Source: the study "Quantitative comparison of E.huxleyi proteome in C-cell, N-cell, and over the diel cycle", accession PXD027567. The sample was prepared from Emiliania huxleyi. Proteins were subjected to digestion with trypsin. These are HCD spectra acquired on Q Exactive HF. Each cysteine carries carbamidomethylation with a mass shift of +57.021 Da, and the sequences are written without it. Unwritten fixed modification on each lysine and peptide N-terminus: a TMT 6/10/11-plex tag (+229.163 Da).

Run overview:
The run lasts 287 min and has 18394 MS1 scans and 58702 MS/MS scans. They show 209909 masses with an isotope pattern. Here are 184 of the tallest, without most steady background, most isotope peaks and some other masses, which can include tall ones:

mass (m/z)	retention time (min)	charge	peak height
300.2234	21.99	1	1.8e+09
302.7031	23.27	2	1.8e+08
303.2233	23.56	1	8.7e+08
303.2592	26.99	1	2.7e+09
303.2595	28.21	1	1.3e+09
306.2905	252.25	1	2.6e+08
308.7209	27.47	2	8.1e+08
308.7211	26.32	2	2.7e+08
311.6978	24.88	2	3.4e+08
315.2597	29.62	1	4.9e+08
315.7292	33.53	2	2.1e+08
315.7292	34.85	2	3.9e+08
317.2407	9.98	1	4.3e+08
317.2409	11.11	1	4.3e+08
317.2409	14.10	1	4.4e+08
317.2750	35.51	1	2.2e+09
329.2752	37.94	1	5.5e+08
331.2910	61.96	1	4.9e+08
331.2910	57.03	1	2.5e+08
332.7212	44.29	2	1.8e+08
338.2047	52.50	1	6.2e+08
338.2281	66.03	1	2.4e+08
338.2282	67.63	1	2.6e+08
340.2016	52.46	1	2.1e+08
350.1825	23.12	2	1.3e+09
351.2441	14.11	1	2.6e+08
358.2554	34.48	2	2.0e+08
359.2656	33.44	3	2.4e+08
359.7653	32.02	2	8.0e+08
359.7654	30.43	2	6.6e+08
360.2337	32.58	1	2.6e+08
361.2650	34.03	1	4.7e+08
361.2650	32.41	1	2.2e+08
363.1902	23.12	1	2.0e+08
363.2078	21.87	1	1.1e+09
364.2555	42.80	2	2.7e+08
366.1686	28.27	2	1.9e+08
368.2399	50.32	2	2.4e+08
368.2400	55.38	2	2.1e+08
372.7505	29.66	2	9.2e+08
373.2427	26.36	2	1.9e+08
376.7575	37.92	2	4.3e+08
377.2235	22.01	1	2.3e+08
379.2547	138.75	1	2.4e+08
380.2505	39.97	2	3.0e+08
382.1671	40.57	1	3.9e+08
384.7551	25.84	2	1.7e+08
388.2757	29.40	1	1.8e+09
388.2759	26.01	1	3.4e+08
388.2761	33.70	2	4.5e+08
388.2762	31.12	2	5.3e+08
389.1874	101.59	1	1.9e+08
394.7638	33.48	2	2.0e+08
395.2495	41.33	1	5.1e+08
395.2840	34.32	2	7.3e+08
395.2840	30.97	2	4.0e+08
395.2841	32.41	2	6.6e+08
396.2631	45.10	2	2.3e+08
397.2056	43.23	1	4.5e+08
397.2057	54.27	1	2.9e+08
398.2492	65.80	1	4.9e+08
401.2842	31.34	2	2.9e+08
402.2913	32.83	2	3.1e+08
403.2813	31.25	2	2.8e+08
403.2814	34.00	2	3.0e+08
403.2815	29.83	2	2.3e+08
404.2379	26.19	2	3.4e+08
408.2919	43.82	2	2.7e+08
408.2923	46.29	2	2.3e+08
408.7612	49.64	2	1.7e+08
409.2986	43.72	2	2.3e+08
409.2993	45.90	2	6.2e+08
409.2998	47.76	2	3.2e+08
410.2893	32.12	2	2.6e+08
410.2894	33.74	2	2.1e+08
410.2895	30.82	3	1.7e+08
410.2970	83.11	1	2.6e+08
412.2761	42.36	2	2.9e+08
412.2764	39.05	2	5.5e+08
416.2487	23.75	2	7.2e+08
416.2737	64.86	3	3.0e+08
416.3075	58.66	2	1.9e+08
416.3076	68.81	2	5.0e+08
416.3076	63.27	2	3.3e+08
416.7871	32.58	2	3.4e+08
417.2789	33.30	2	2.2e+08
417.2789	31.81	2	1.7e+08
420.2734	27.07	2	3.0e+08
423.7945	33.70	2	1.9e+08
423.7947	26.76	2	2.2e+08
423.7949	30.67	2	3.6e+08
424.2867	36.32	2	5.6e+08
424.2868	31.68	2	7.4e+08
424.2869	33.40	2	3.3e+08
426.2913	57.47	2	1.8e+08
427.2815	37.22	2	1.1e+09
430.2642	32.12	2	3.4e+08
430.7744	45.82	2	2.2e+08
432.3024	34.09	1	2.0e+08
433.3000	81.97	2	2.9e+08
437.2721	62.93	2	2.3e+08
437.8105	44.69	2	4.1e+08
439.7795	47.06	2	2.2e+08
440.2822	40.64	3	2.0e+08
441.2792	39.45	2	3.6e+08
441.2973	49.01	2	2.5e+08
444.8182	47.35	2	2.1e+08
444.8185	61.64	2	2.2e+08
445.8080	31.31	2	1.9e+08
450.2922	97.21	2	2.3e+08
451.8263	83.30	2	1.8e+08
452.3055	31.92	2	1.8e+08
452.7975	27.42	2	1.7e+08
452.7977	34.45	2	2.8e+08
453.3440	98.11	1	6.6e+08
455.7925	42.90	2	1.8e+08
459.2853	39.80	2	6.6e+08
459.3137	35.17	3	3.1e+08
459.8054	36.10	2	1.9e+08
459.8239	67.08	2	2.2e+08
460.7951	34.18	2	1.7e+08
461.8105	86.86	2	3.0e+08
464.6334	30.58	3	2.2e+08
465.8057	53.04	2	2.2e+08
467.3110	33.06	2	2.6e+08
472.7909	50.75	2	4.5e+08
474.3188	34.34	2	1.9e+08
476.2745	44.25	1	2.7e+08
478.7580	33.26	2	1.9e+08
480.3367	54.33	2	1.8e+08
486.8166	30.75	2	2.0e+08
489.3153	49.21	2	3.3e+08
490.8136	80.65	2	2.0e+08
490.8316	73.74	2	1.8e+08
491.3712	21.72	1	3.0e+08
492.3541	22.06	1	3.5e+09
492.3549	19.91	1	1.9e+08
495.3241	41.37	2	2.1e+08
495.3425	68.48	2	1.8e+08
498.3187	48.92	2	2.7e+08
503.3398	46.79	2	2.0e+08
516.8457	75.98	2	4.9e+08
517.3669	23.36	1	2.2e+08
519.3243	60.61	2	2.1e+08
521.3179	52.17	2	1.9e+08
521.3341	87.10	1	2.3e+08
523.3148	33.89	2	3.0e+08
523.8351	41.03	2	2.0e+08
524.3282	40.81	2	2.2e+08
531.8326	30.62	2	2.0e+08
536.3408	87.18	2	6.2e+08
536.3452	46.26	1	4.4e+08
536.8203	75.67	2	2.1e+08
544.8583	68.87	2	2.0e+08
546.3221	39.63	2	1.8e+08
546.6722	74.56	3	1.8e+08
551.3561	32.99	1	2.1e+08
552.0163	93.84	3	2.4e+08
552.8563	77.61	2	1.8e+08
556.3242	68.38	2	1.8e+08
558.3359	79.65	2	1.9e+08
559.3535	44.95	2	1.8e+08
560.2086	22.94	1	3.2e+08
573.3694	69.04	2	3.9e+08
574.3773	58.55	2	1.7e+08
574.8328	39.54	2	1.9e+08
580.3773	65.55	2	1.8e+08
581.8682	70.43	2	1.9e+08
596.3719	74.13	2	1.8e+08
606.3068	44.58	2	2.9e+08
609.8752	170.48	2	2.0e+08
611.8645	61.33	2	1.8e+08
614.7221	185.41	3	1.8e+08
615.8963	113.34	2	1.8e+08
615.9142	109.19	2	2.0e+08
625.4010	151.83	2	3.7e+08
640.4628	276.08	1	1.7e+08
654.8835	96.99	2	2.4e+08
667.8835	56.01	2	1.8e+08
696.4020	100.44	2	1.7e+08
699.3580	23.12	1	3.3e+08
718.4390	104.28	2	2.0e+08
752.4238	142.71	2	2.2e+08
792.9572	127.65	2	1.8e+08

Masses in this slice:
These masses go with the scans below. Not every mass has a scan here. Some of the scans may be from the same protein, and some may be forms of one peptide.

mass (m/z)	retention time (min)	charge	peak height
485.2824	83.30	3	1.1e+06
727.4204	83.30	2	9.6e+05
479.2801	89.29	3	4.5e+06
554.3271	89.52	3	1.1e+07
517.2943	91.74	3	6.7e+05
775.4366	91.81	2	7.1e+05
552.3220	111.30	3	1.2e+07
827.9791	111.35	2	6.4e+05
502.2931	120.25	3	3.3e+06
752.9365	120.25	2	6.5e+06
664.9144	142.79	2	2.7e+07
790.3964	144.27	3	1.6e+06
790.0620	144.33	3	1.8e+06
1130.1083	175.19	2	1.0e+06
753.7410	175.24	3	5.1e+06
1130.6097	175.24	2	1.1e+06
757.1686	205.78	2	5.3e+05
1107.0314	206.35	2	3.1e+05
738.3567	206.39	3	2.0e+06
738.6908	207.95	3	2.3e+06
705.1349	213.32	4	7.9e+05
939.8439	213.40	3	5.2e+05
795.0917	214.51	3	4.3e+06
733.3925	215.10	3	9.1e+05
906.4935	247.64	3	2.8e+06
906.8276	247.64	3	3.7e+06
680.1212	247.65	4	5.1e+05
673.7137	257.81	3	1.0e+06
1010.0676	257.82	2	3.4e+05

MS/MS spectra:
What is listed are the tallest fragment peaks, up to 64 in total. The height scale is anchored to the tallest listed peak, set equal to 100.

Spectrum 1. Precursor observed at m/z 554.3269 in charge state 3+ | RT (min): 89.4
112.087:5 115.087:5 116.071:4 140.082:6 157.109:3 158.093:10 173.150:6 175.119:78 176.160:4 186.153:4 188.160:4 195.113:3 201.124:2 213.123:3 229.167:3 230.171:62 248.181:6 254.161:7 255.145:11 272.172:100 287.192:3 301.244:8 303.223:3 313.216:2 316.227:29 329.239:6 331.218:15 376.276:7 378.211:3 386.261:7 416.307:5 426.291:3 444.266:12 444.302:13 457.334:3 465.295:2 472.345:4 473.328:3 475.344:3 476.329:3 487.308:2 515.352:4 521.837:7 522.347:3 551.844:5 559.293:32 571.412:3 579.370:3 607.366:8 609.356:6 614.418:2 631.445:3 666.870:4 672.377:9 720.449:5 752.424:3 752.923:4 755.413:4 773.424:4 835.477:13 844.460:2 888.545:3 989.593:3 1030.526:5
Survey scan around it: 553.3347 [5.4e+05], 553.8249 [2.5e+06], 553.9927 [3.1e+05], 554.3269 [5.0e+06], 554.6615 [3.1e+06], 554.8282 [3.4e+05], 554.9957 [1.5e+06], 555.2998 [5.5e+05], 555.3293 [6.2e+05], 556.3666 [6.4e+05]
Best hit: VDDITAADVKR
How sure: 99%
Source protein: Mitochondrial processing peptidase (EMIHUDRAFT_446942, R1DQC8)
What each peak is: 175.119 (y(1)), 230.171 (cleaved tag), 559.293 (b(3)), 316.227 (y(3)++), 444.266 (b(2)), 158.093 (y(1)-NH3), 672.377 (b(4)), 301.244 (a(1)), 329.239 (b(1)), 609.356 (y(9)++), 1030.526 (b(8)), 551.844 (y(8)++), 112.087 (Imm-R-NH3), 755.413 (b(5)-H2O), 515.352 (y(2)-NH3), 773.424 (b(5)), 666.870 (y(10)++), 157.109 (y(1)-H2O), 989.593 (y(7)), 631.445 (y(3)), 888.545 (y(6)), 844.460 (b(6)), 614.418 (y(3)-NH3)

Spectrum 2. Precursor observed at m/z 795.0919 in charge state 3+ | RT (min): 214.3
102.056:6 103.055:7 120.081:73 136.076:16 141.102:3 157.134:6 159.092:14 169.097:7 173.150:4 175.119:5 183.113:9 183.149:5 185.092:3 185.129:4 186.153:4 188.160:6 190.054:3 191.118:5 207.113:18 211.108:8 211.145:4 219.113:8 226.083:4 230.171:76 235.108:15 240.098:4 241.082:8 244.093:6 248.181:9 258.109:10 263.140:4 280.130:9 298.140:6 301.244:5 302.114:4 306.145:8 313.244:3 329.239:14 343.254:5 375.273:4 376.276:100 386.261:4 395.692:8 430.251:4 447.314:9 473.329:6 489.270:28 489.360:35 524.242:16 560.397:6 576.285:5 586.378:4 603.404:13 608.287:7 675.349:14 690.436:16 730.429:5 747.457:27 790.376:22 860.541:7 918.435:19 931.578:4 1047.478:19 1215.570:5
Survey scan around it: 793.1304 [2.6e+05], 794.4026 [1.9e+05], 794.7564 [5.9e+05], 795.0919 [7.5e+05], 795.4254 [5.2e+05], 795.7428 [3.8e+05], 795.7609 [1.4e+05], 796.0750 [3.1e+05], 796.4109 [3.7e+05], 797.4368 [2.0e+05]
Best hit: VCWDQEVSFAAIGSNLK picked at isotope +1
How sure: 99%
Source protein: Mitochondrial processing peptidase (EMIHUDRAFT_446942, R1DQC8)
What each peak is: 376.276 (y(1)), 230.171 (cleaved tag), 120.081 (Imm-F), 489.360 (y(2)), 489.270 (b(2)), 747.457 (y(5)), 790.376 (b(4)), 1047.478 (b(6)), 918.435 (b(5)), 207.113 (SF-CO internal), 690.436 (y(4)), 235.108 (SF internal), 329.239 (b(1)), 159.092 (Imm-W), 675.349 (b(3)), 603.404 (y(3)), 258.109 (QE internal), 219.113 (FA internal), 306.145 (SFA internal), 860.541 (y(6)), 157.134 (AI-CO internal), 244.093 (DQ internal), 102.056 (Imm-E), 301.244 (a(1)), 191.118 (FA-CO internal), 1215.570 (b(8)-H2O), 730.429 (y(5)-NH3), 302.114 (WD internal), 586.378 (y(3)-NH3), 931.578 (y(7)), 240.098 (QE-H2O internal), 185.129 (AI internal)

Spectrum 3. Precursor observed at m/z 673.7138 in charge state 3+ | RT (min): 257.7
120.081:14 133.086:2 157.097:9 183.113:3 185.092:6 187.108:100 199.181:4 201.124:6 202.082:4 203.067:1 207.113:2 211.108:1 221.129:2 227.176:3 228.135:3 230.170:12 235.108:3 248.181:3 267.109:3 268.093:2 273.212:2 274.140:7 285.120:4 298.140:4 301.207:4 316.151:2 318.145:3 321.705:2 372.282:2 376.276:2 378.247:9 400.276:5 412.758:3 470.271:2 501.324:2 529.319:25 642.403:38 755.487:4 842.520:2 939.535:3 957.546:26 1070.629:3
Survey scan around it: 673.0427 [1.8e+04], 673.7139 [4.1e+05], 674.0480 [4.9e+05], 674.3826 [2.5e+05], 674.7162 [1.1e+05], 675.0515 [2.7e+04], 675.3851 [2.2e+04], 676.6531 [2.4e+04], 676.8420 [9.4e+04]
Best hit: AVELLSDILLNSTFSPA
How sure: 99%
Source protein: Mitochondrial processing peptidase (EMIHUDRAFT_446942, R1DQC8)
What each peak is: 187.108 (y(2)), 642.403 (b(4)), 957.546 (b(7)), 529.319 (b(3)), 120.081 (Imm-F), 230.170 (cleaved tag), 157.097 (SP-CO internal), 274.140 (y(3)), 185.092 (SP internal), 201.124 (LS internal), 400.276 (b(2)), 199.181 (LL-CO internal), 301.207 (b(1)), 298.140 (LSD-H2O internal), 755.487 (b(5)), 202.082 (NS internal), 183.113 (LS-H2O internal), 227.176 (LL internal), 235.108 (FS internal), 228.135 (LN internal), 1070.629 (b(8)), 939.535 (b(7)-H2O), 316.151 (LSD internal), 273.212 (a(1)), 842.520 (b(6)), 501.324 (a(3)), 207.113 (FS-CO internal), 372.282 (a(2)), 203.067 (SD internal)

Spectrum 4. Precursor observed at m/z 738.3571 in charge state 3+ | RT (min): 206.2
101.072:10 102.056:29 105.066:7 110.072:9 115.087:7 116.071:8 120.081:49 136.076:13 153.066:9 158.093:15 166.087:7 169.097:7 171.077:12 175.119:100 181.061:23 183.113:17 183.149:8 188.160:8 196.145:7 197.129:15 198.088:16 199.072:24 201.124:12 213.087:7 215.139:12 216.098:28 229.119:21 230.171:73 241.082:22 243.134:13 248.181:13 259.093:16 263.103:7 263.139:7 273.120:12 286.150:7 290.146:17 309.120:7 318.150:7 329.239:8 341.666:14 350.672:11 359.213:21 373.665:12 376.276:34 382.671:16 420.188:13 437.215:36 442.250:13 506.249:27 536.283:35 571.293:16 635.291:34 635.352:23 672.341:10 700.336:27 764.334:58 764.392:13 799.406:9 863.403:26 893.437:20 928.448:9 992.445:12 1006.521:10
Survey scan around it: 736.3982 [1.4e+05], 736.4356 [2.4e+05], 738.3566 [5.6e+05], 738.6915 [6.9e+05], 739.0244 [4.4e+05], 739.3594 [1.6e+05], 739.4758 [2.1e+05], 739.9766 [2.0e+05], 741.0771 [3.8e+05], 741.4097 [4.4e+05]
Best hit: EM(ox)EEVESQIEEVVFDR
How sure: 99%
Source protein: Mitochondrial processing peptidase (EMIHUDRAFT_446942, R1DQC8)
What each peak is: 175.119 (y(1)), 230.171 (cleaved tag), 764.334 (b(4)), 120.081 (Imm-F), 437.215 (y(3)), 536.283 (y(4)), 635.291 (b(3)), 102.056 (Imm-E), 216.098 (SQ internal), 506.249 (b(2)), 700.336 (b(4)-CH4SO), 863.403 (b(5)), 635.352 (y(5)), 241.082 (EE-H2O internal), 229.119 (EV internal), 359.213 (b(1)), 893.437 (y(7)), 290.146 (y(2)), 571.293 (b(3)-CH4SO), 259.093 (EE internal), 198.088 (SQ-H2O internal), 158.093 (y(1)-NH3), 764.392 (y(6)), 243.134 (IE internal), 442.250 (b(2)-CH4SO), 420.188 (y(3)-NH3), 273.120 (y(2)-NH3), 201.124 (EV-CO internal), 992.445 (b(6)), 215.139 (IE-CO internal), 1006.521 (y(8)), 101.072 (Imm-Q), 928.448 (b(6)-CH4SO), 799.406 (b(5)-CH4SO), 263.103 (FD internal)

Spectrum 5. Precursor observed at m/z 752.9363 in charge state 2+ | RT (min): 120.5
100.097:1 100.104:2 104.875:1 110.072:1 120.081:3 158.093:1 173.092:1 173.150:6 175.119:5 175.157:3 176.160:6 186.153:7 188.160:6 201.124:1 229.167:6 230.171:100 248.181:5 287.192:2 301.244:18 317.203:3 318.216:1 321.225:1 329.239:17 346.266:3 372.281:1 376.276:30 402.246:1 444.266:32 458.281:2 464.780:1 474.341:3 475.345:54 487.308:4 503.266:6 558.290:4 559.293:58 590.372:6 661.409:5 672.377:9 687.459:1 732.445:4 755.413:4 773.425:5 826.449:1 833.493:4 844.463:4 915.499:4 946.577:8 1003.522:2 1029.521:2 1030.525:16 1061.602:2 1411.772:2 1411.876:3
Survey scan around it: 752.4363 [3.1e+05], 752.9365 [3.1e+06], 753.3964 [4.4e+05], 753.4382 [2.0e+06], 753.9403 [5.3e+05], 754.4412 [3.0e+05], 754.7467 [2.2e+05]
Against scan 1, this peptide measures about 156.10 Da lighter. Recurring here: scan 1's b(1), b(2), b(3), b(4), b(5), b(6) and b(8). Moved by the same mass: scan 1's y(3) to 475.345 (y(2) here), y(6) to 732.445 (y(5) here), y(7) to 833.493 (y(6) here).
Best hit: VDDITAADVK
How sure: 99%
Source protein: Mitochondrial processing peptidase (EMIHUDRAFT_446942, R1DQC8)
What each peak is: 230.171 (cleaved tag), 559.293 (b(3)), 475.345 (y(2)), 444.266 (b(2)), 376.276 (y(1)), 301.244 (a(1)), 329.239 (b(1)), 1030.525 (b(8)), 672.377 (b(4)), 946.577 (y(7)), 590.372 (y(3)), 773.425 (b(5)), 661.409 (y(4)), 915.499 (b(7)), 844.463 (b(6)), 833.493 (y(6)), 732.445 (y(5)), 755.413 (b(5)-H2O), 1061.602 (y(8)), 173.092 (TA internal), 826.449 (b(6)-H2O)

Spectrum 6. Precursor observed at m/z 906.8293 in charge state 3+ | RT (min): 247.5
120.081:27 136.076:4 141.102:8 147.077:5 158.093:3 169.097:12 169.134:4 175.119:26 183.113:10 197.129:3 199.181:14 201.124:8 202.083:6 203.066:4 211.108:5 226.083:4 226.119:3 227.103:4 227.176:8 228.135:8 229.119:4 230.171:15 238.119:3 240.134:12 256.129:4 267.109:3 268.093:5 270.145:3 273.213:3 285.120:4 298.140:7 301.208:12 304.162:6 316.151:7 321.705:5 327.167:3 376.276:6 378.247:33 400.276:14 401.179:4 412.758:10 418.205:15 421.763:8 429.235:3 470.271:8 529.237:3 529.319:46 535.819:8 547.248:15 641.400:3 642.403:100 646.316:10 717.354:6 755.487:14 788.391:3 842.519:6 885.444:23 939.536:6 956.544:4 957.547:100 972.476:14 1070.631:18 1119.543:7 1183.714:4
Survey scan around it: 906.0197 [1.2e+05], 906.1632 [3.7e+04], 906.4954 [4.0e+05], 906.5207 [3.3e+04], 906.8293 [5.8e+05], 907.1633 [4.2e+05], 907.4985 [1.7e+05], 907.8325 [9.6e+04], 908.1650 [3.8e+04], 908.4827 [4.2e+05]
Best hit: AVELLSDILLNSTFSPAAVENER picked at isotope +1
How sure: 99%
Source protein: Mitochondrial processing peptidase (EMIHUDRAFT_446942, R1DQC8)
What each peak is: 642.403 (b(4)), 957.547 (b(7)), 529.319 (b(3)), 120.081 (Imm-F), 175.119 (y(1)), 885.444 (y(8)), 1070.631 (b(8)), 418.205 (y(3)), 230.171 (cleaved tag), 547.248 (y(4)), 199.181 (LL-CO internal), 972.476 (y(9)), 755.487 (b(5)), 400.276 (b(2)), 301.208 (b(1)), 240.134 (PAA internal), 169.097 (PA internal), 183.113 (LS-H2O internal), 646.316 (y(5)), 227.176 (LL internal), 201.124 (LS internal), 141.102 (PA-CO internal), 228.135 (LN internal), 298.140 (LSD-H2O internal), 316.151 (LSD internal), 1119.543 (y(10)), 939.536 (b(7)-H2O), 202.083 (NS internal), 717.354 (y(6)), 842.519 (b(6)), 304.162 (y(2)), 211.108 (VE-H2O internal), 229.119 (VE internal), 256.129 (SPA internal), 1183.714 (b(9)), 203.066 (SD internal), 401.179 (y(3)-NH3), 158.093 (y(1)-NH3), 238.119 (SPA-H2O internal), 429.235 (LLSD internal), 529.237 (y(4)-H2O), 327.167 (SPAA internal), 273.213 (a(1)), 788.391 (y(7))

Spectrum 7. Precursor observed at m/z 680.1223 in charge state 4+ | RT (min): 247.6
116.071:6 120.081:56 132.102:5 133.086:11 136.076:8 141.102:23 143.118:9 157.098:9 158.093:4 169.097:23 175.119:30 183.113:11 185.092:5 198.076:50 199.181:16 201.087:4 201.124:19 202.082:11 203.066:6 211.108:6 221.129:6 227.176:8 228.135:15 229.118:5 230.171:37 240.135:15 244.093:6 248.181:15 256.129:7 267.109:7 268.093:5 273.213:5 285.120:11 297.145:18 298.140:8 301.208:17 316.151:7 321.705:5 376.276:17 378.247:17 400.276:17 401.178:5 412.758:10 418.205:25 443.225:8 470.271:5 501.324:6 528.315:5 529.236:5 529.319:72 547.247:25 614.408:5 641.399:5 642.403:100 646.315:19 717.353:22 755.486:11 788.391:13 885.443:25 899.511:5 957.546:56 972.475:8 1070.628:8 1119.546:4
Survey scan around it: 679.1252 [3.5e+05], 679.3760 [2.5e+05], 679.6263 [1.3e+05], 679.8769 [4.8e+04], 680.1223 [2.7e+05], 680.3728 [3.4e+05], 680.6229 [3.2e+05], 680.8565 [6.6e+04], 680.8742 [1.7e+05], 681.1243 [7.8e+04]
Relative to scan 3, this peptide measures about 698.34 Da heavier. The peaks in common include scan 3's b(1), b(2), b(3), b(4), b(5), b(7) and b(8). Shifted by that mass: scan 3's y(2) to 885.443 (y(8) here), y(3) to 972.475 (y(9) here).
Best hit: AVELLSDILLNSTFSPAAVENER
How sure: 99%
Source protein: Mitochondrial processing peptidase (EMIHUDRAFT_446942, R1DQC8)
What each peak is: 642.403 (b(4)), 529.319 (b(3)), 120.081 (Imm-F), 957.546 (b(7)), 230.171 (cleaved tag), 175.119 (y(1)), 885.443 (y(8)), 418.205 (y(3)), 547.247 (y(4)), 169.097 (PA internal), 141.102 (PA-CO internal), 717.353 (y(6)), 646.315 (y(5)), 201.124 (LS internal), 301.208 (b(1)), 400.276 (b(2)), 199.181 (LL-CO internal), 240.135 (PAA internal), 228.135 (LN internal), 788.391 (y(7)), 755.486 (b(5)), 183.113 (LS-H2O internal), 202.082 (NS internal), 157.098 (SP-CO internal), 227.176 (LL internal), 443.225 (y(8)++), 972.475 (y(9)), 1070.628 (b(8)), 298.140 (LSD-H2O internal), 316.151 (LSD internal), 256.129 (SPA internal), 501.324 (a(3)), 203.066 (SD internal), 211.108 (VE-H2O internal), 244.093 (EN internal), 529.236 (y(4)-H2O), 185.092 (SP internal), 229.118 (VE internal), 273.213 (a(1)), 614.408 (a(4)), 401.178 (y(3)-NH3), 158.093 (y(1)-NH3), 1119.546 (y(10))

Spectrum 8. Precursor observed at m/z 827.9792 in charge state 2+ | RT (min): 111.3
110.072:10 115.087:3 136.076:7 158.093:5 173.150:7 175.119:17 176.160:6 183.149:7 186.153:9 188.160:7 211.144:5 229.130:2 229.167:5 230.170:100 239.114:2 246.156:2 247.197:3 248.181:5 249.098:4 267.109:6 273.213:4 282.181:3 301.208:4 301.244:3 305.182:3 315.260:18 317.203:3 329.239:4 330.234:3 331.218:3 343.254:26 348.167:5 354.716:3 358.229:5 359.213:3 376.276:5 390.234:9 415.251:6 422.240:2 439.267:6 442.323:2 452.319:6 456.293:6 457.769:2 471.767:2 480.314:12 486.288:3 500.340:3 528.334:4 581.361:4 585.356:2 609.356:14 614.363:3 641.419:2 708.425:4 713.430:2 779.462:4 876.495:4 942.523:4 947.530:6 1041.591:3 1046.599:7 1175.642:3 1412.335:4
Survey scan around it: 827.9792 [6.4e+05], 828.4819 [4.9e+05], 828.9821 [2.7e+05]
Best hit: LHEVAYVGTPLAR
How sure: 99%
Source protein: Mitochondrial processing peptidase (EMIHUDRAFT_446942, R1DQC8)
What each peak is: 230.170 (cleaved tag), 343.254 (b(1)), 315.260 (a(1)), 175.119 (y(1)), 609.356 (b(3)), 480.314 (b(2)), 110.072 (Imm-H), 136.076 (Imm-Y), 1046.599 (y(10)), 183.149 (PL-CO internal), 439.267 (y(4)-NH3), 456.293 (y(4)), 452.319 (a(2)), 267.109 (HE internal), 947.530 (y(9)), 158.093 (y(1)-NH3), 211.144 (PL internal), 708.425 (b(4)), 249.098 (HE-H2O internal), 581.361 (a(3)), 876.495 (y(8)), 779.462 (b(5)), 942.523 (b(6)), 614.363 (y(6)), 282.181 (PLA internal), 1175.642 (y(11)), 1041.591 (b(7)), 246.156 (y(2)), 713.430 (y(7)), 229.130 (y(2)-NH3), 471.767 (b(6)++), 239.114 (HE-CO internal)

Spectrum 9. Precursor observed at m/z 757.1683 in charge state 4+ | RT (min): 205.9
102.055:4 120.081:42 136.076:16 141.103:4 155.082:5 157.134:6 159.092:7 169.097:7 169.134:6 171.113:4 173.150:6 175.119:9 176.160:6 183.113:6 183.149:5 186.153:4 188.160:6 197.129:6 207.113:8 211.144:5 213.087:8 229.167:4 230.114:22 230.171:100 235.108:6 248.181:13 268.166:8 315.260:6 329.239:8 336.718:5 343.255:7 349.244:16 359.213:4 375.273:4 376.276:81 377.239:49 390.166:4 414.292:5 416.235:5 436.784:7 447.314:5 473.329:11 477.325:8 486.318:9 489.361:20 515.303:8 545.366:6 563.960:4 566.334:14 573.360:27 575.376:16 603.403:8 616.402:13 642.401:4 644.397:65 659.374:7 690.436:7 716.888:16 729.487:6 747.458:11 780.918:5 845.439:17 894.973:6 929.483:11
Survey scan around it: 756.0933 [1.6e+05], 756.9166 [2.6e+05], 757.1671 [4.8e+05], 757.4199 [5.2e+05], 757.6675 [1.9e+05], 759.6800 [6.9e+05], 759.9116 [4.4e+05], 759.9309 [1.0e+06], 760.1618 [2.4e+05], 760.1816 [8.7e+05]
Best hit: VADKVCWDQEVSFAAIGSNLK picked at isotope +1
How sure: 99%
Source protein: Mitochondrial processing peptidase (EMIHUDRAFT_446942, R1DQC8)
What each peak is: 230.171 (cleaved tag), 376.276 (y(1)), 120.081 (Imm-F), 489.361 (y(2)), 845.439 (b(10)++), 716.888 (b(8)++), 566.334 (b(6)++), 747.458 (y(5)), 929.483 (b(12)-H2O++), 486.318 (b(5)++), 515.303 (b(3)), 329.239 (b(1)), 603.403 (y(3)), 690.436 (y(4)), 436.784 (b(4)++), 159.092 (Imm-W), 659.374 (b(7)++), 894.973 (b(11)++), 780.918 (b(9)++), 336.718 (y(4)-H2O++), 102.055 (Imm-E)

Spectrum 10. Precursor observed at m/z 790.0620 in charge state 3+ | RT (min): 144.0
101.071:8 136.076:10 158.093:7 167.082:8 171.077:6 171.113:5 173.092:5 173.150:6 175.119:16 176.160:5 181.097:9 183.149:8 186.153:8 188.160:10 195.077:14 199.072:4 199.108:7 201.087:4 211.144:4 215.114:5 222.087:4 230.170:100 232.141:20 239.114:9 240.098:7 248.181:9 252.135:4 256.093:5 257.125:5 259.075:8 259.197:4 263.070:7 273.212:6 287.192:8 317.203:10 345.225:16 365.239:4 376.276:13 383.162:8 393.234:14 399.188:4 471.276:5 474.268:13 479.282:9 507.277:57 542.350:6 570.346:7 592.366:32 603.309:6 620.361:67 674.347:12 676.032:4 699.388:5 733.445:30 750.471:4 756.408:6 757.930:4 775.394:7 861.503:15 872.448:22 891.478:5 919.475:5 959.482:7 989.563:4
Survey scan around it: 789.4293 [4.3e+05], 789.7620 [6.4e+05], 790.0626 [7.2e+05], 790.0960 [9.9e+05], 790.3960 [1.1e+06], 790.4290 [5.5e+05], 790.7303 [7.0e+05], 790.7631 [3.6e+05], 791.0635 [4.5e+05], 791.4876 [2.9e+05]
Best hit: YNLLQQM(ox)DGTSPTAEEIGR
How sure: 99%
Source protein: Mitochondrial processing peptidase (EMIHUDRAFT_446942, R1DQC8)
What each peak is: 230.170 (cleaved tag), 620.361 (b(3)), 507.277 (b(2)), 592.366 (a(3)), 733.445 (b(4)), 872.448 (y(8)), 232.141 (y(2)), 175.119 (y(1)), 345.225 (y(3)), 861.503 (b(5)), 393.234 (b(1)), 474.268 (y(4)), 674.347 (y(6)), 136.076 (Imm-Y), 181.097 (PT-H2O internal), 479.282 (a(2)), 101.071 (Imm-Q), 158.093 (y(1)-NH3), 263.070 (M(ox)D internal), 775.394 (y(7)), 199.108 (PT internal), 959.482 (y(9)), 603.309 (y(5)), 173.092 (TA internal), 215.114 (y(2)-NH3), 171.113 (IG internal), 257.125 (QQ internal), 399.188 (PTAE internal), 989.563 (b(6)), 201.087 (AE internal), 365.239 (a(1))

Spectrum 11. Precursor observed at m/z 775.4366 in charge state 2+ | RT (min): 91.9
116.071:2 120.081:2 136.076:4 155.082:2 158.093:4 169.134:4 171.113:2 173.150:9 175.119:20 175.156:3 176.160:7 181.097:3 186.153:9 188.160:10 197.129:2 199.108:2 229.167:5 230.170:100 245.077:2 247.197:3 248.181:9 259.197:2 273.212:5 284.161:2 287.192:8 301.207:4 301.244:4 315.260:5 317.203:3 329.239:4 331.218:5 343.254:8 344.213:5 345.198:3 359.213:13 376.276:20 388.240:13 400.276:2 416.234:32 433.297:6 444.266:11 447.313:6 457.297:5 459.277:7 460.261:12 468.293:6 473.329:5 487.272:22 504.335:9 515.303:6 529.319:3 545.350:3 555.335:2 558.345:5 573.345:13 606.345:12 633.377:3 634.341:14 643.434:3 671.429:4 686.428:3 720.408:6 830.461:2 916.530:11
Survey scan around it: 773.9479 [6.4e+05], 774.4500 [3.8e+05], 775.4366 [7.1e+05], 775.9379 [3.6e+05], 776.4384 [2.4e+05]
Best hit: GEAFPVSEGAK
How sure: 99%
Source protein: TLC domain-containing protein (EMIHUDRAFT_351982, R1DRM0)
What each peak is: 230.170 (cleaved tag), 416.234 (b(2)), 487.272 (b(3)), 376.276 (y(1)), 634.341 (b(4)), 388.240 (a(2)), 606.345 (a(4)), 916.530 (y(7)), 504.335 (y(3)), 287.192 (b(1)), 459.277 (a(3)), 720.408 (y(5)), 447.313 (y(2)), 633.377 (y(4)), 120.081 (Imm-F), 259.197 (a(1)), 830.461 (b(6)), 284.161 (PVS internal)

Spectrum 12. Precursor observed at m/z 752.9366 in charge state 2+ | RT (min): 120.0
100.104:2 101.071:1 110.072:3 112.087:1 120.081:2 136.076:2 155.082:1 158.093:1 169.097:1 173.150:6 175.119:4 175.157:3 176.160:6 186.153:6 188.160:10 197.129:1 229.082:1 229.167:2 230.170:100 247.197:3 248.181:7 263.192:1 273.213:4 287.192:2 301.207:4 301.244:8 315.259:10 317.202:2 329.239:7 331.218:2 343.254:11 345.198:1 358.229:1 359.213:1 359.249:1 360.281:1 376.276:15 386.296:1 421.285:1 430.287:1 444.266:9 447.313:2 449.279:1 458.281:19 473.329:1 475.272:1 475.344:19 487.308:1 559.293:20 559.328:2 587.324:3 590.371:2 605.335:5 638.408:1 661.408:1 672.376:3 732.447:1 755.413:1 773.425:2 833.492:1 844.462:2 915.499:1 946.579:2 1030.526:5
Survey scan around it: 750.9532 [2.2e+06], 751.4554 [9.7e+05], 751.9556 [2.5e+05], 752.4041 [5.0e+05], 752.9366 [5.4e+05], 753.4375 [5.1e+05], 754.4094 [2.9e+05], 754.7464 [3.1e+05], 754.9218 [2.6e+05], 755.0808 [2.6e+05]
Same precursor as scan 5. The peaks in common include that scan's b(8), y(1), y(2), y(3), y(4), y(5), y(6) and y(7).
Best hit: VDDITAADVK
How sure: 99%
Source protein: Mitochondrial processing peptidase (EMIHUDRAFT_446942, R1DQC8)
What each peak is: 230.170 (cleaved tag), 559.293 (b(3)), 475.344 (y(2)), 376.276 (y(1)), 444.266 (b(2)), 301.244 (a(1)), 329.239 (b(1)), 1030.526 (b(8)), 672.376 (b(4)), 773.425 (b(5)), 844.462 (b(6)), 946.579 (y(7)), 590.371 (y(3)), 833.492 (y(6)), 732.447 (y(5)), 661.408 (y(4)), 755.413 (b(5)-H2O), 915.499 (b(7)), 359.249 (y(1)-NH3)

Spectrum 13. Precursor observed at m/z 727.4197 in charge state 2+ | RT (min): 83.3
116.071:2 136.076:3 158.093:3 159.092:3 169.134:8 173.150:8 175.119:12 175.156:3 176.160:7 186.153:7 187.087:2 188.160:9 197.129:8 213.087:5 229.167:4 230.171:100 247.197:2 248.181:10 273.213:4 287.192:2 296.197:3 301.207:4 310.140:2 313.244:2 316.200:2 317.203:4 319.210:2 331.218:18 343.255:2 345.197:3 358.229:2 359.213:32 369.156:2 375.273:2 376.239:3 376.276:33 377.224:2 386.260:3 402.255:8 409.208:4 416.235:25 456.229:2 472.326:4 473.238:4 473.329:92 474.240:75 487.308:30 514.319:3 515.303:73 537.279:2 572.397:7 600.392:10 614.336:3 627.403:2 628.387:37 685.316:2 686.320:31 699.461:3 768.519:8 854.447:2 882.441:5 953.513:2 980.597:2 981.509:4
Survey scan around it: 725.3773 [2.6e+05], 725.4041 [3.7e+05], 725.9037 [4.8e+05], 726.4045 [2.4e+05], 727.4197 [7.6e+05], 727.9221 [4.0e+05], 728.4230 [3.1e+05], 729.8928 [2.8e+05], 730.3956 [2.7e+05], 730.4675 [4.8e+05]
Best hit: EDPDPVVPK
How sure: 99%
Source protein: FAD-binding PCMH-type domain-containing protein (EMIHUDRAFT_217198, R1BHM7)
What each peak is: 230.171 (cleaved tag), 473.329 (y(2)), 474.240 (b(2)), 376.276 (y(1)), 359.213 (b(1)), 686.320 (b(4)), 331.218 (a(1)), 197.129 (PV internal), 768.519 (y(5)), 169.134 (PV-CO internal), 572.397 (y(3)), 882.441 (b(6)), 213.087 (DP internal), 409.208 (PDPV internal), 981.509 (b(7)), 296.197 (PVV internal), 953.513 (a(7)), 854.447 (a(6)), 310.140 (PDP internal), 456.229 (b(2)-H2O), 980.597 (y(7))

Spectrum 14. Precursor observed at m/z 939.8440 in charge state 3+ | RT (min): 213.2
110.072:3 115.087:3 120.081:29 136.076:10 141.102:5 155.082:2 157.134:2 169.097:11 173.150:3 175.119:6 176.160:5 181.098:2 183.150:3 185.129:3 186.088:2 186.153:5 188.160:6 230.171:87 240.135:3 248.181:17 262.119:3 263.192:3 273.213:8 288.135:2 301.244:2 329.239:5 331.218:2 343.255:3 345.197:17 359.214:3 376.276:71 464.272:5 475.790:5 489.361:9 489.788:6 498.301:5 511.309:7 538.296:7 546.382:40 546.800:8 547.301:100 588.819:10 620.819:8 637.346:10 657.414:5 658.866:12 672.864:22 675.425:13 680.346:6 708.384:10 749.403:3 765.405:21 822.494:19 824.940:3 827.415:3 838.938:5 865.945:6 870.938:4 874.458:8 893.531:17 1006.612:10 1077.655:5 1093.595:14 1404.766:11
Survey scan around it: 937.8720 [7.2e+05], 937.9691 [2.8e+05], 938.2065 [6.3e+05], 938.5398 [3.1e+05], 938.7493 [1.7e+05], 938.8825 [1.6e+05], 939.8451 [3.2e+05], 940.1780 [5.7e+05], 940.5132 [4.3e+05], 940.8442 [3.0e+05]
Best hit: DFKEDM(ox)PAANFALAFEGLK
How sure: 99%
Source protein: Mitochondrial processing peptidase (EMIHUDRAFT_446942, R1DQC8)
What each peak is: 547.301 (b(5)++), 230.171 (cleaved tag), 376.276 (y(1)), 546.382 (y(3)), 120.081 (Imm-F), 822.494 (y(5)), 345.197 (b(1)), 893.531 (y(6)), 1093.595 (b(5)), 675.425 (y(4)), 169.097 (PA internal), 1006.612 (y(7)), 489.361 (y(2)), 620.819 (b(6)++), 538.296 (b(5)-H2O++), 489.788 (b(4)++), 141.102 (PA-CO internal), 464.272 (a(2)), 657.414 (y(4)-H2O), 1077.655 (y(8)), 870.938 (b(11)++), 749.403 (FKED internal), 185.129 (AL internal), 240.135 (PAA internal), 262.119 (NF internal), 186.088 (AN internal), 157.134 (AL-CO internal)

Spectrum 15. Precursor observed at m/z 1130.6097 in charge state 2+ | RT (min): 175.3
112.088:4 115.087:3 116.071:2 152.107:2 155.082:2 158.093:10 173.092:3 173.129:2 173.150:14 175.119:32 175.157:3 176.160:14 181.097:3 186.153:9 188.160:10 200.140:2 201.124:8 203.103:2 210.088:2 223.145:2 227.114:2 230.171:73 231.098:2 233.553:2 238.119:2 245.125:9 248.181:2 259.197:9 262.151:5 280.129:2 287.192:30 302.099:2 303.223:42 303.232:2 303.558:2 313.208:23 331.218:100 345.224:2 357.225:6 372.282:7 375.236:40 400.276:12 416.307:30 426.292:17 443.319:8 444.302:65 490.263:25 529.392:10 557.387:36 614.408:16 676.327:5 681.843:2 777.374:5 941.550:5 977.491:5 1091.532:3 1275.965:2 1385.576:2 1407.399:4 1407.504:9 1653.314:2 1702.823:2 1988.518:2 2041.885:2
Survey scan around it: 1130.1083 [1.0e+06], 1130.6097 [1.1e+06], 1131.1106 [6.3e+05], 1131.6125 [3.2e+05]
Best hit: TILGPTENINSITADDISR picked at isotope +1
How sure: 99%
Source protein: Mitochondrial processing peptidase (EMIHUDRAFT_446942, R1DQC8)
What each peak is: 331.218 (b(1)), 230.171 (cleaved tag), 444.302 (b(2)), 303.223 (a(1)), 375.236 (y(3)), 557.387 (b(3)), 175.119 (y(1)), 416.307 (a(2)), 490.263 (y(4)), 426.292 (b(2)-H2O), 614.408 (b(4)), 158.093 (y(1)-NH3), 529.392 (a(3)), 245.125 (y(2)-NH3), 201.124 (SI internal), 357.225 (y(3)-H2O), 262.151 (y(2)), 676.327 (y(6)), 941.550 (b(7)), 777.374 (y(7)), 977.491 (y(9)), 112.088 (Imm-R-NH3), 173.092 (TA internal), 1091.532 (y(10)), 155.082 (GP internal), 302.099 (ADD internal), 173.129 (SI-CO internal), 203.103 (TE-CO internal), 1702.823 (y(16)), 231.098 (TE internal)

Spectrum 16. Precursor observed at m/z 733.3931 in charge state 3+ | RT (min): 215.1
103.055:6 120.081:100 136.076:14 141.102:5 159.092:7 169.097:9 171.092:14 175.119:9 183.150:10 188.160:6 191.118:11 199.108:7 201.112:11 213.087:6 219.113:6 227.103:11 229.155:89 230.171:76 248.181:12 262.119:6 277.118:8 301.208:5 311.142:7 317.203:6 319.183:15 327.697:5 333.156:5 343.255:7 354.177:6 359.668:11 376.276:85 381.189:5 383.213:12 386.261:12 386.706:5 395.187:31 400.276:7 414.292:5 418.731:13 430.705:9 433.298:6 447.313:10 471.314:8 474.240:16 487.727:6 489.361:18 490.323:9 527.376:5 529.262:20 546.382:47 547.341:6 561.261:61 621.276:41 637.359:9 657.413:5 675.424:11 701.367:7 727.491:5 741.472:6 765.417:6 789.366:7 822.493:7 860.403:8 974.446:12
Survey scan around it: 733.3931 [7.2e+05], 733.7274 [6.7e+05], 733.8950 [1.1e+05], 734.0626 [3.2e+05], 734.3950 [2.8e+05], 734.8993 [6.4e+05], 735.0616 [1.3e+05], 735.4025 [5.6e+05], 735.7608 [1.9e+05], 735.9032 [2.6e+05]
Relative to scan 14, the neutral mass is about 619.35 Da lighter. The peaks in common include scan 14's y(1), y(2), y(3), y(4) and y(5). Moved by the same mass: scan 14's b(5) to 474.240 (b(2) here).
Best hit: EDM(ox)PAANFALAFEGLK
How sure: 99%
Source protein: Mitochondrial processing peptidase (EMIHUDRAFT_446942, R1DQC8)
What each peak is: 120.081 (Imm-F), 376.276 (y(1)), 230.171 (cleaved tag), 546.382 (y(3)), 621.276 (b(3)), 489.361 (y(2)), 474.240 (b(2)), 974.446 (b(7)), 675.424 (y(4)), 860.403 (b(6)), 822.493 (y(5)), 789.366 (b(5)), 354.177 (PAAN internal), 657.413 (y(4)-H2O), 333.156 (ANF internal)

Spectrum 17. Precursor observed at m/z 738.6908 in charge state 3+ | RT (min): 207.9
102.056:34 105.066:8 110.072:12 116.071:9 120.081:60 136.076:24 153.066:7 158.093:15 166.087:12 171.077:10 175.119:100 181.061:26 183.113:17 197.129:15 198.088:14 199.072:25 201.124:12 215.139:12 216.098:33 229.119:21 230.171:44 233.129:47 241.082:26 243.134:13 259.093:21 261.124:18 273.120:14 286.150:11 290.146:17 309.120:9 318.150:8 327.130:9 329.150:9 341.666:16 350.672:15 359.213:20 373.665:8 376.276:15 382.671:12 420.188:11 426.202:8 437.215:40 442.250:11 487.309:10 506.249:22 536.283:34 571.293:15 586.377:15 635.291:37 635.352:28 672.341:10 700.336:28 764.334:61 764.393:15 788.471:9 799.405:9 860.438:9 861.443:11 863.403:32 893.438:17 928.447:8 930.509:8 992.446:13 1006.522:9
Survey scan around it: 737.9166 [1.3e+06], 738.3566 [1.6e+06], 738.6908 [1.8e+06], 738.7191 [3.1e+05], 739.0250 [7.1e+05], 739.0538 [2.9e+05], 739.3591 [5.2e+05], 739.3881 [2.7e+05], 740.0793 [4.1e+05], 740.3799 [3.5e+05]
Best hit: EM(ox)EEVESQIEEVVFDR picked at isotope +1
How sure: 99%
Source protein: Mitochondrial processing peptidase (EMIHUDRAFT_446942, R1DQC8)
What each peak is: 175.119 (y(1)), 764.334 (b(4)), 120.081 (Imm-F), 230.171 (cleaved tag), 437.215 (y(3)), 635.291 (b(3)), 536.283 (y(4)), 102.056 (Imm-E), 216.098 (SQ internal), 863.403 (b(5)), 700.336 (b(4)-CH4SO), 635.352 (y(5)), 241.082 (EE-H2O internal), 506.249 (b(2)), 229.119 (EV internal), 259.093 (EE internal), 359.213 (b(1)), 893.438 (y(7)), 290.146 (y(2)), 571.293 (b(3)-CH4SO), 158.093 (y(1)-NH3), 764.393 (y(6)), 198.088 (SQ-H2O internal), 273.120 (y(2)-NH3), 992.446 (b(6)), 243.134 (IE internal), 201.124 (EV-CO internal), 215.139 (IE-CO internal), 420.188 (y(3)-NH3), 442.250 (b(2)-CH4SO), 799.405 (b(5)-CH4SO), 1006.522 (y(8)), 928.447 (b(6)-CH4SO)

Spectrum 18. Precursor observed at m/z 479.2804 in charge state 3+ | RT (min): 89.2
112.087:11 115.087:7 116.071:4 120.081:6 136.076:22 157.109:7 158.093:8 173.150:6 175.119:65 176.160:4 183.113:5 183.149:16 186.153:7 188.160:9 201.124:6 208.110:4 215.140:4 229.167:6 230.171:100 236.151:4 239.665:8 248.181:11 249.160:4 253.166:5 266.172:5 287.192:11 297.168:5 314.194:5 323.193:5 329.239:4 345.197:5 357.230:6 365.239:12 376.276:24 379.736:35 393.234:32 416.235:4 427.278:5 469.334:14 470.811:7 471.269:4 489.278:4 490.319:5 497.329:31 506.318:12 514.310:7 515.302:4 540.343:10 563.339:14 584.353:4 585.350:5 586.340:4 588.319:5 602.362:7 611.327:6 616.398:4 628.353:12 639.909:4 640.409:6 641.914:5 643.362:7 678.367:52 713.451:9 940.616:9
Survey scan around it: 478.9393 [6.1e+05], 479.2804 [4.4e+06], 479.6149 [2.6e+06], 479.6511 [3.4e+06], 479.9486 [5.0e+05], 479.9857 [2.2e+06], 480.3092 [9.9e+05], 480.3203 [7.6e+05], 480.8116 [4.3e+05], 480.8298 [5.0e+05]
Best hit: YIGDINSLRR
How sure: 99%
Source protein: Mitochondrial processing peptidase (EMIHUDRAFT_446942, R1DQC8)
What each peak is: 230.171 (cleaved tag), 175.119 (y(1)), 678.367 (b(4)), 379.736 (y(6)++), 393.234 (b(1)), 136.076 (Imm-Y), 563.339 (b(3)), 506.318 (b(2)), 365.239 (a(1)), 628.353 (y(5)-NH3), 112.087 (Imm-R-NH3), 158.093 (y(1)-NH3), 514.310 (y(4)-NH3), 157.109 (y(1)-H2O), 266.172 (y(4)++), 323.193 (y(5)++), 427.278 (y(3)-NH3), 314.194 (y(2)-NH3), 471.269 (NSLR internal)

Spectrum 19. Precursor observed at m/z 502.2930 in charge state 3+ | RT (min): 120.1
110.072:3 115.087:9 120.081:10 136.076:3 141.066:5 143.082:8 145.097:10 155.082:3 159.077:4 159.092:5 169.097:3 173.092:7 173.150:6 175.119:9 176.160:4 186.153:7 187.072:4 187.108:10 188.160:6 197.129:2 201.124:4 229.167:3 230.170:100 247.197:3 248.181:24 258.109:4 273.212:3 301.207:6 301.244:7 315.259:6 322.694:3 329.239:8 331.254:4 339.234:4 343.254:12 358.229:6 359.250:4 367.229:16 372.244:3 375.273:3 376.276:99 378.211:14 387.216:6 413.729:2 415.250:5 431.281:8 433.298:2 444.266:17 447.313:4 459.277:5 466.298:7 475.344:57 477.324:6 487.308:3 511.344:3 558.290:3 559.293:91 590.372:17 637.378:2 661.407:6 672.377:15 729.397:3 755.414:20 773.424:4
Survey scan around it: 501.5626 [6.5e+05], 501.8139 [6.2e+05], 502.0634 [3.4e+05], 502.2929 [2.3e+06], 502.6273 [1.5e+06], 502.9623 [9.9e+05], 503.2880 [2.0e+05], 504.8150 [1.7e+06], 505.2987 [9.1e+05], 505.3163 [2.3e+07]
The same neutral mass as scan 5, in a different charge state and at about the same time. The peaks in common include scan 5's b(2), b(3), b(4), b(5), y(1), y(2), y(3) and y(4).
Best hit: VDDITAADVK
How sure: 99%
Source protein: Mitochondrial processing peptidase (EMIHUDRAFT_446942, R1DQC8)
What each peak is: 230.170 (cleaved tag), 376.276 (y(1)), 559.293 (b(3)), 475.344 (y(2)), 755.414 (b(5)-H2O), 444.266 (b(2)), 590.372 (y(3)), 672.377 (b(4)), 145.097 (TA-CO internal), 115.087 (AA-CO internal), 143.082 (AA internal), 329.239 (b(1)), 173.092 (TA internal), 301.244 (a(1)), 661.407 (y(4)), 773.424 (b(5)), 258.109 (AAD internal), 359.250 (y(1)-NH3), 187.072 (AD internal), 159.077 (AD-CO internal), 322.694 (y(4)-NH3++), 155.082 (TA-H2O internal)

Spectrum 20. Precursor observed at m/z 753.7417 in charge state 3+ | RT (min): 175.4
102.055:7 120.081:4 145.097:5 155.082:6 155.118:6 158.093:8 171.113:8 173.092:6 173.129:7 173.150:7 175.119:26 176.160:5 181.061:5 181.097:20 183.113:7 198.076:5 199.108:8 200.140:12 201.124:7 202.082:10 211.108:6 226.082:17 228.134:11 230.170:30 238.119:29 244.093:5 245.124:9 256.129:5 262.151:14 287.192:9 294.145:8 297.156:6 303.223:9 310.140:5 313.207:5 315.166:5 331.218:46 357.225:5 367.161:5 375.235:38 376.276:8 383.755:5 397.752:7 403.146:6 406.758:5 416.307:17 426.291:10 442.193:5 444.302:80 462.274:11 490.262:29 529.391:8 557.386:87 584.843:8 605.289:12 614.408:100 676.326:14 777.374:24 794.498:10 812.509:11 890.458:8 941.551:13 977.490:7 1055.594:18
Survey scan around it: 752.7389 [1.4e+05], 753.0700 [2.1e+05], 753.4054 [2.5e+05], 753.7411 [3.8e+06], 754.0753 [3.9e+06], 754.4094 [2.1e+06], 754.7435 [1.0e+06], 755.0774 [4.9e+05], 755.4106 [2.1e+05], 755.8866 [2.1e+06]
Best hit: TILGPTENINSITADDISR
How sure: 99%
Source protein: Mitochondrial processing peptidase (EMIHUDRAFT_446942, R1DQC8)
What each peak is: 614.408 (b(4)), 557.386 (b(3)), 444.302 (b(2)), 331.218 (b(1)), 375.235 (y(3)), 230.170 (cleaved tag), 238.119 (GPT-H2O internal), 490.262 (y(4)), 175.119 (y(1)), 777.374 (y(7)), 181.097 (PT-H2O internal), 1055.594 (b(8)), 416.307 (a(2)), 226.082 (EN-H2O internal), 676.326 (y(6)), 262.151 (y(2)), 941.551 (b(7)), 200.140 (NI-CO internal), 605.289 (y(5)), 228.134 (NI internal), 812.509 (b(6)), 794.498 (b(6)-H2O), 202.082 (NS internal), 426.291 (b(2)-H2O), 245.124 (y(2)-NH3), 303.223 (a(1)), 294.145 (y(5)-H2O++), 199.108 (PT internal), 890.458 (y(8)), 529.391 (a(3)), 158.093 (y(1)-NH3), 171.113 (LG internal), 183.113 (SI-H2O internal), 102.055 (Imm-E), 173.129 (SI-CO internal), 201.124 (SI internal), 977.490 (y(9)), 403.146 (TADD internal), 297.156 (INS-H2O internal), 155.082 (GP internal), 173.092 (TA internal), 145.097 (TA-CO internal), 442.193 (PTEN internal), 244.093 (EN internal), 357.225 (y(3)-H2O), 256.129 (GPT internal), 315.166 (INS internal)

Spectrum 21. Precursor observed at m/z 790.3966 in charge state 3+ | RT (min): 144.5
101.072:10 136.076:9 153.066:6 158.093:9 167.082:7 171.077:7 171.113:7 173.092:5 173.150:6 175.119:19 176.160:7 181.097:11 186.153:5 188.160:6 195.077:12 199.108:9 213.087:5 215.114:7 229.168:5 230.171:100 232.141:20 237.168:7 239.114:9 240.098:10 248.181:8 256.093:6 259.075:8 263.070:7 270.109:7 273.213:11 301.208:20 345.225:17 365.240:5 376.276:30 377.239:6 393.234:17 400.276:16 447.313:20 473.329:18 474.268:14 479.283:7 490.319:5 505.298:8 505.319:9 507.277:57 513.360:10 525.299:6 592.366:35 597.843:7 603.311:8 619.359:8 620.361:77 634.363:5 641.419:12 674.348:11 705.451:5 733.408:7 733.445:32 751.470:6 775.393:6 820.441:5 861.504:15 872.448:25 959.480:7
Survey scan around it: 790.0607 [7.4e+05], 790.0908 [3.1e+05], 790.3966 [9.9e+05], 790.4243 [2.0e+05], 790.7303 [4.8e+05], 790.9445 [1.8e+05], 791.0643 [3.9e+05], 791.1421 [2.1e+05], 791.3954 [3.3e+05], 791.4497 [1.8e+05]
Best hit: YNLLQQM(ox)DGTSPTAEEIGR picked at isotope +1
How sure: 99%
Source protein: Mitochondrial processing peptidase (EMIHUDRAFT_446942, R1DQC8)
What each peak is: 230.171 (cleaved tag), 620.361 (b(3)), 507.277 (b(2)), 592.366 (a(3)), 733.445 (b(4)), 872.448 (y(8)), 232.141 (y(2)), 175.119 (y(1)), 345.225 (y(3)), 393.234 (b(1)), 861.504 (b(5)), 474.268 (y(4)), 181.097 (PT-H2O internal), 674.348 (y(6)), 101.072 (Imm-Q), 136.076 (Imm-Y), 158.093 (y(1)-NH3), 199.108 (PT internal), 603.311 (y(5)), 959.480 (y(9)), 171.113 (IG internal), 479.283 (a(2)), 263.070 (M(ox)D internal), 215.114 (y(2)-NH3), 775.393 (y(7)), 365.240 (a(1)), 705.451 (a(4)), 173.092 (TA internal)

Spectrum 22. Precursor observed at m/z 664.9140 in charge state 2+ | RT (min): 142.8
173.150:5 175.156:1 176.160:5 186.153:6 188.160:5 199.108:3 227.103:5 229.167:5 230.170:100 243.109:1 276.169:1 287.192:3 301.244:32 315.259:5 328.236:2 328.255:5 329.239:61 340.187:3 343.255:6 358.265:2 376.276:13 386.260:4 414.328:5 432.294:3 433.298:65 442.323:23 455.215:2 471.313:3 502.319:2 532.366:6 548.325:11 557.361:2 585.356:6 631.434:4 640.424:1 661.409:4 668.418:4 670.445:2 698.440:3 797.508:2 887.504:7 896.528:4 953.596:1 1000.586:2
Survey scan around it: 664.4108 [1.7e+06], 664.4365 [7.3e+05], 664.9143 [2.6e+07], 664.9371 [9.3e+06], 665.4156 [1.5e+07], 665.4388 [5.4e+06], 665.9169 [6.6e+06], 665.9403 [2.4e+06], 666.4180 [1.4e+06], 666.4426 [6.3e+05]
Best hit: LVEEPVGK
How sure: 60%
Source protein: Uncharacterized protein (EMIHUDRAFT_204471, R1D0N1), if the peptide is right
What each peak is: 230.170 (cleaved tag), 433.298 (y(2)), 442.323 (b(2)), 376.276 (y(1)), 887.504 (y(6)), 343.255 (b(1)), 532.366 (y(3)), 315.259 (a(1)), 414.328 (a(2)), 896.528 (b(6)), 358.265 (y(1)-H2O), 455.215 (VEEP internal)

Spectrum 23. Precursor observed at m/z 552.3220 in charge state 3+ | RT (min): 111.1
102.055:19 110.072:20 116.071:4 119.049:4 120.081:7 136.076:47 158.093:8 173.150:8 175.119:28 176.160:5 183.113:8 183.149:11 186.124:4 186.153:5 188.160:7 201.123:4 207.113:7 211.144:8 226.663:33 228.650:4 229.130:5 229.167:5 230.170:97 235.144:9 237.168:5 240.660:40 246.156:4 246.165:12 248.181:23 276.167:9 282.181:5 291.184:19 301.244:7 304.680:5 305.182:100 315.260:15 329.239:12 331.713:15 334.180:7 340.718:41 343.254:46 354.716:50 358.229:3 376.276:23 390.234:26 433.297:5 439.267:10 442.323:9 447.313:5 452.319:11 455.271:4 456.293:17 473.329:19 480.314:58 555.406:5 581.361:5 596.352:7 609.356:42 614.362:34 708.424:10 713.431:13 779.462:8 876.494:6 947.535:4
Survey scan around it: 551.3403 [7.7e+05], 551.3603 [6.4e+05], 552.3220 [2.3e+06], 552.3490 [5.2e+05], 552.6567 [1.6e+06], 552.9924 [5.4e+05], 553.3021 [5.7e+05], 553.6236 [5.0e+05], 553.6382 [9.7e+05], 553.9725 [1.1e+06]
Same neutral mass as scan 8, in a different charge state and at about the same time. Recurring here: scan 8's b(5), y(1), y(2), y(4), y(6), y(7), y(8) and y(9).
Best hit: LHEVAYVGTPLAR
How sure: 99%
Source protein: Mitochondrial processing peptidase (EMIHUDRAFT_446942, R1DQC8)
What each peak is: 305.182 (b(3)++), 230.170 (cleaved tag), 480.314 (b(2)), 354.716 (b(4)++), 136.076 (Imm-Y), 343.254 (b(1)), 609.356 (b(3)), 240.660 (b(2)++), 614.362 (y(6)), 175.119 (y(1)), 390.234 (b(5)++), 110.072 (Imm-H), 102.055 (Imm-E), 456.293 (y(4)), 315.260 (a(1)), 713.431 (y(7)), 183.149 (PL-CO internal), 452.319 (a(2)), 708.424 (b(4)), 439.267 (y(4)-NH3), 158.093 (y(1)-NH3), 211.144 (PL internal), 779.462 (b(5)), 596.352 (y(6)-H2O), 876.494 (y(8)), 282.181 (PLA internal), 229.130 (y(2)-NH3), 581.361 (a(3)), 246.156 (y(2)), 228.650 (y(4)++), 947.535 (y(9))

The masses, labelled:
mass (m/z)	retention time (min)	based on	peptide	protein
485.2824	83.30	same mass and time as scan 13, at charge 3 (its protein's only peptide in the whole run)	EDPDPVVPK	FAD-binding PCMH-type domain-containing protein (R1BHM7) (rests on one peptide)
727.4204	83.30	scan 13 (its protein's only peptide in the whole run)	EDPDPVVPK	FAD-binding PCMH-type domain-containing protein (R1BHM7) (rests on one peptide)
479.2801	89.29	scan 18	YIGDINSLRR	Mitochondrial processing peptidase (R1DQC8)
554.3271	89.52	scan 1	VDDITAADVKR	Mitochondrial processing peptidase (R1DQC8)
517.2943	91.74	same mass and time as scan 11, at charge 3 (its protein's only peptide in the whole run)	GEAFPVSEGAK	TLC domain-containing protein (R1DRM0) (rests on one peptide)
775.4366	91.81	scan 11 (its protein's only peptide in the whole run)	GEAFPVSEGAK	TLC domain-containing protein (R1DRM0) (rests on one peptide)
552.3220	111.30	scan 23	LHEVAYVGTPLAR	Mitochondrial processing peptidase (R1DQC8)
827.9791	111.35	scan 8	LHEVAYVGTPLAR	Mitochondrial processing peptidase (R1DQC8)
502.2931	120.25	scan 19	VDDITAADVK	Mitochondrial processing peptidase (R1DQC8)
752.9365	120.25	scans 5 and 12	VDDITAADVK	Mitochondrial processing peptidase (R1DQC8)
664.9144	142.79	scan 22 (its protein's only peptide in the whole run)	LVEEPVGK (uncertain)	Uncharacterized protein (R1D0N1), if the peptide is right (rests on one peptide)
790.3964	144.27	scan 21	YNLLQQM(ox)DGTSPTAEEIGR picked at isotope +1	Mitochondrial processing peptidase (R1DQC8)
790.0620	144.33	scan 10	YNLLQQM(ox)DGTSPTAEEIGR	Mitochondrial processing peptidase (R1DQC8)
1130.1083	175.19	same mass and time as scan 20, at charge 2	TILGPTENINSITADDISR	Mitochondrial processing peptidase (R1DQC8)
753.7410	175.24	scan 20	TILGPTENINSITADDISR	Mitochondrial processing peptidase (R1DQC8)
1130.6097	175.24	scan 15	TILGPTENINSITADDISR picked at isotope +1	Mitochondrial processing peptidase (R1DQC8)
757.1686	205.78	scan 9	VADKVCWDQEVSFAAIGSNLK picked at isotope +1	Mitochondrial processing peptidase (R1DQC8)
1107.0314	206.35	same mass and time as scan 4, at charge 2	EM(ox)EEVESQIEEVVFDR	Mitochondrial processing peptidase (R1DQC8)
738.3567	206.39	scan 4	EM(ox)EEVESQIEEVVFDR	Mitochondrial processing peptidase (R1DQC8)
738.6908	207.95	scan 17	EM(ox)EEVESQIEEVVFDR picked at isotope +1	Mitochondrial processing peptidase (R1DQC8)
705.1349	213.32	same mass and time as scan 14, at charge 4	DFKEDM(ox)PAANFALAFEGLK	Mitochondrial processing peptidase (R1DQC8)
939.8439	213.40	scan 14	DFKEDM(ox)PAANFALAFEGLK	Mitochondrial processing peptidase (R1DQC8)
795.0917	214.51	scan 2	VCWDQEVSFAAIGSNLK picked at isotope +1	Mitochondrial processing peptidase (R1DQC8)
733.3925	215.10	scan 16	EDM(ox)PAANFALAFEGLK	Mitochondrial processing peptidase (R1DQC8)
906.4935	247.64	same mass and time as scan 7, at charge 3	AVELLSDILLNSTFSPAAVENER	Mitochondrial processing peptidase (R1DQC8)
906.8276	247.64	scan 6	AVELLSDILLNSTFSPAAVENER picked at isotope +1	Mitochondrial processing peptidase (R1DQC8)
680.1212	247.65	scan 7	AVELLSDILLNSTFSPAAVENER	Mitochondrial processing peptidase (R1DQC8)
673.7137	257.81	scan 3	AVELLSDILLNSTFSPA	Mitochondrial processing peptidase (R1DQC8)
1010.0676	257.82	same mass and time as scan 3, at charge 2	AVELLSDILLNSTFSPA	Mitochondrial processing peptidase (R1DQC8)

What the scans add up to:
- Scans 1, 2, 3, 4, 5, 6, 7, 8, 9, 10, 12, 14, 15, 16, 17, 18, 19, 20, 21 and 23: 13 peptides of Mitochondrial processing peptidase (EMIHUDRAFT_446942, R1DQC8). These scans cover residues 127-149, 155-202, 261-279, 384-402 and 420-461 of its 468 residues.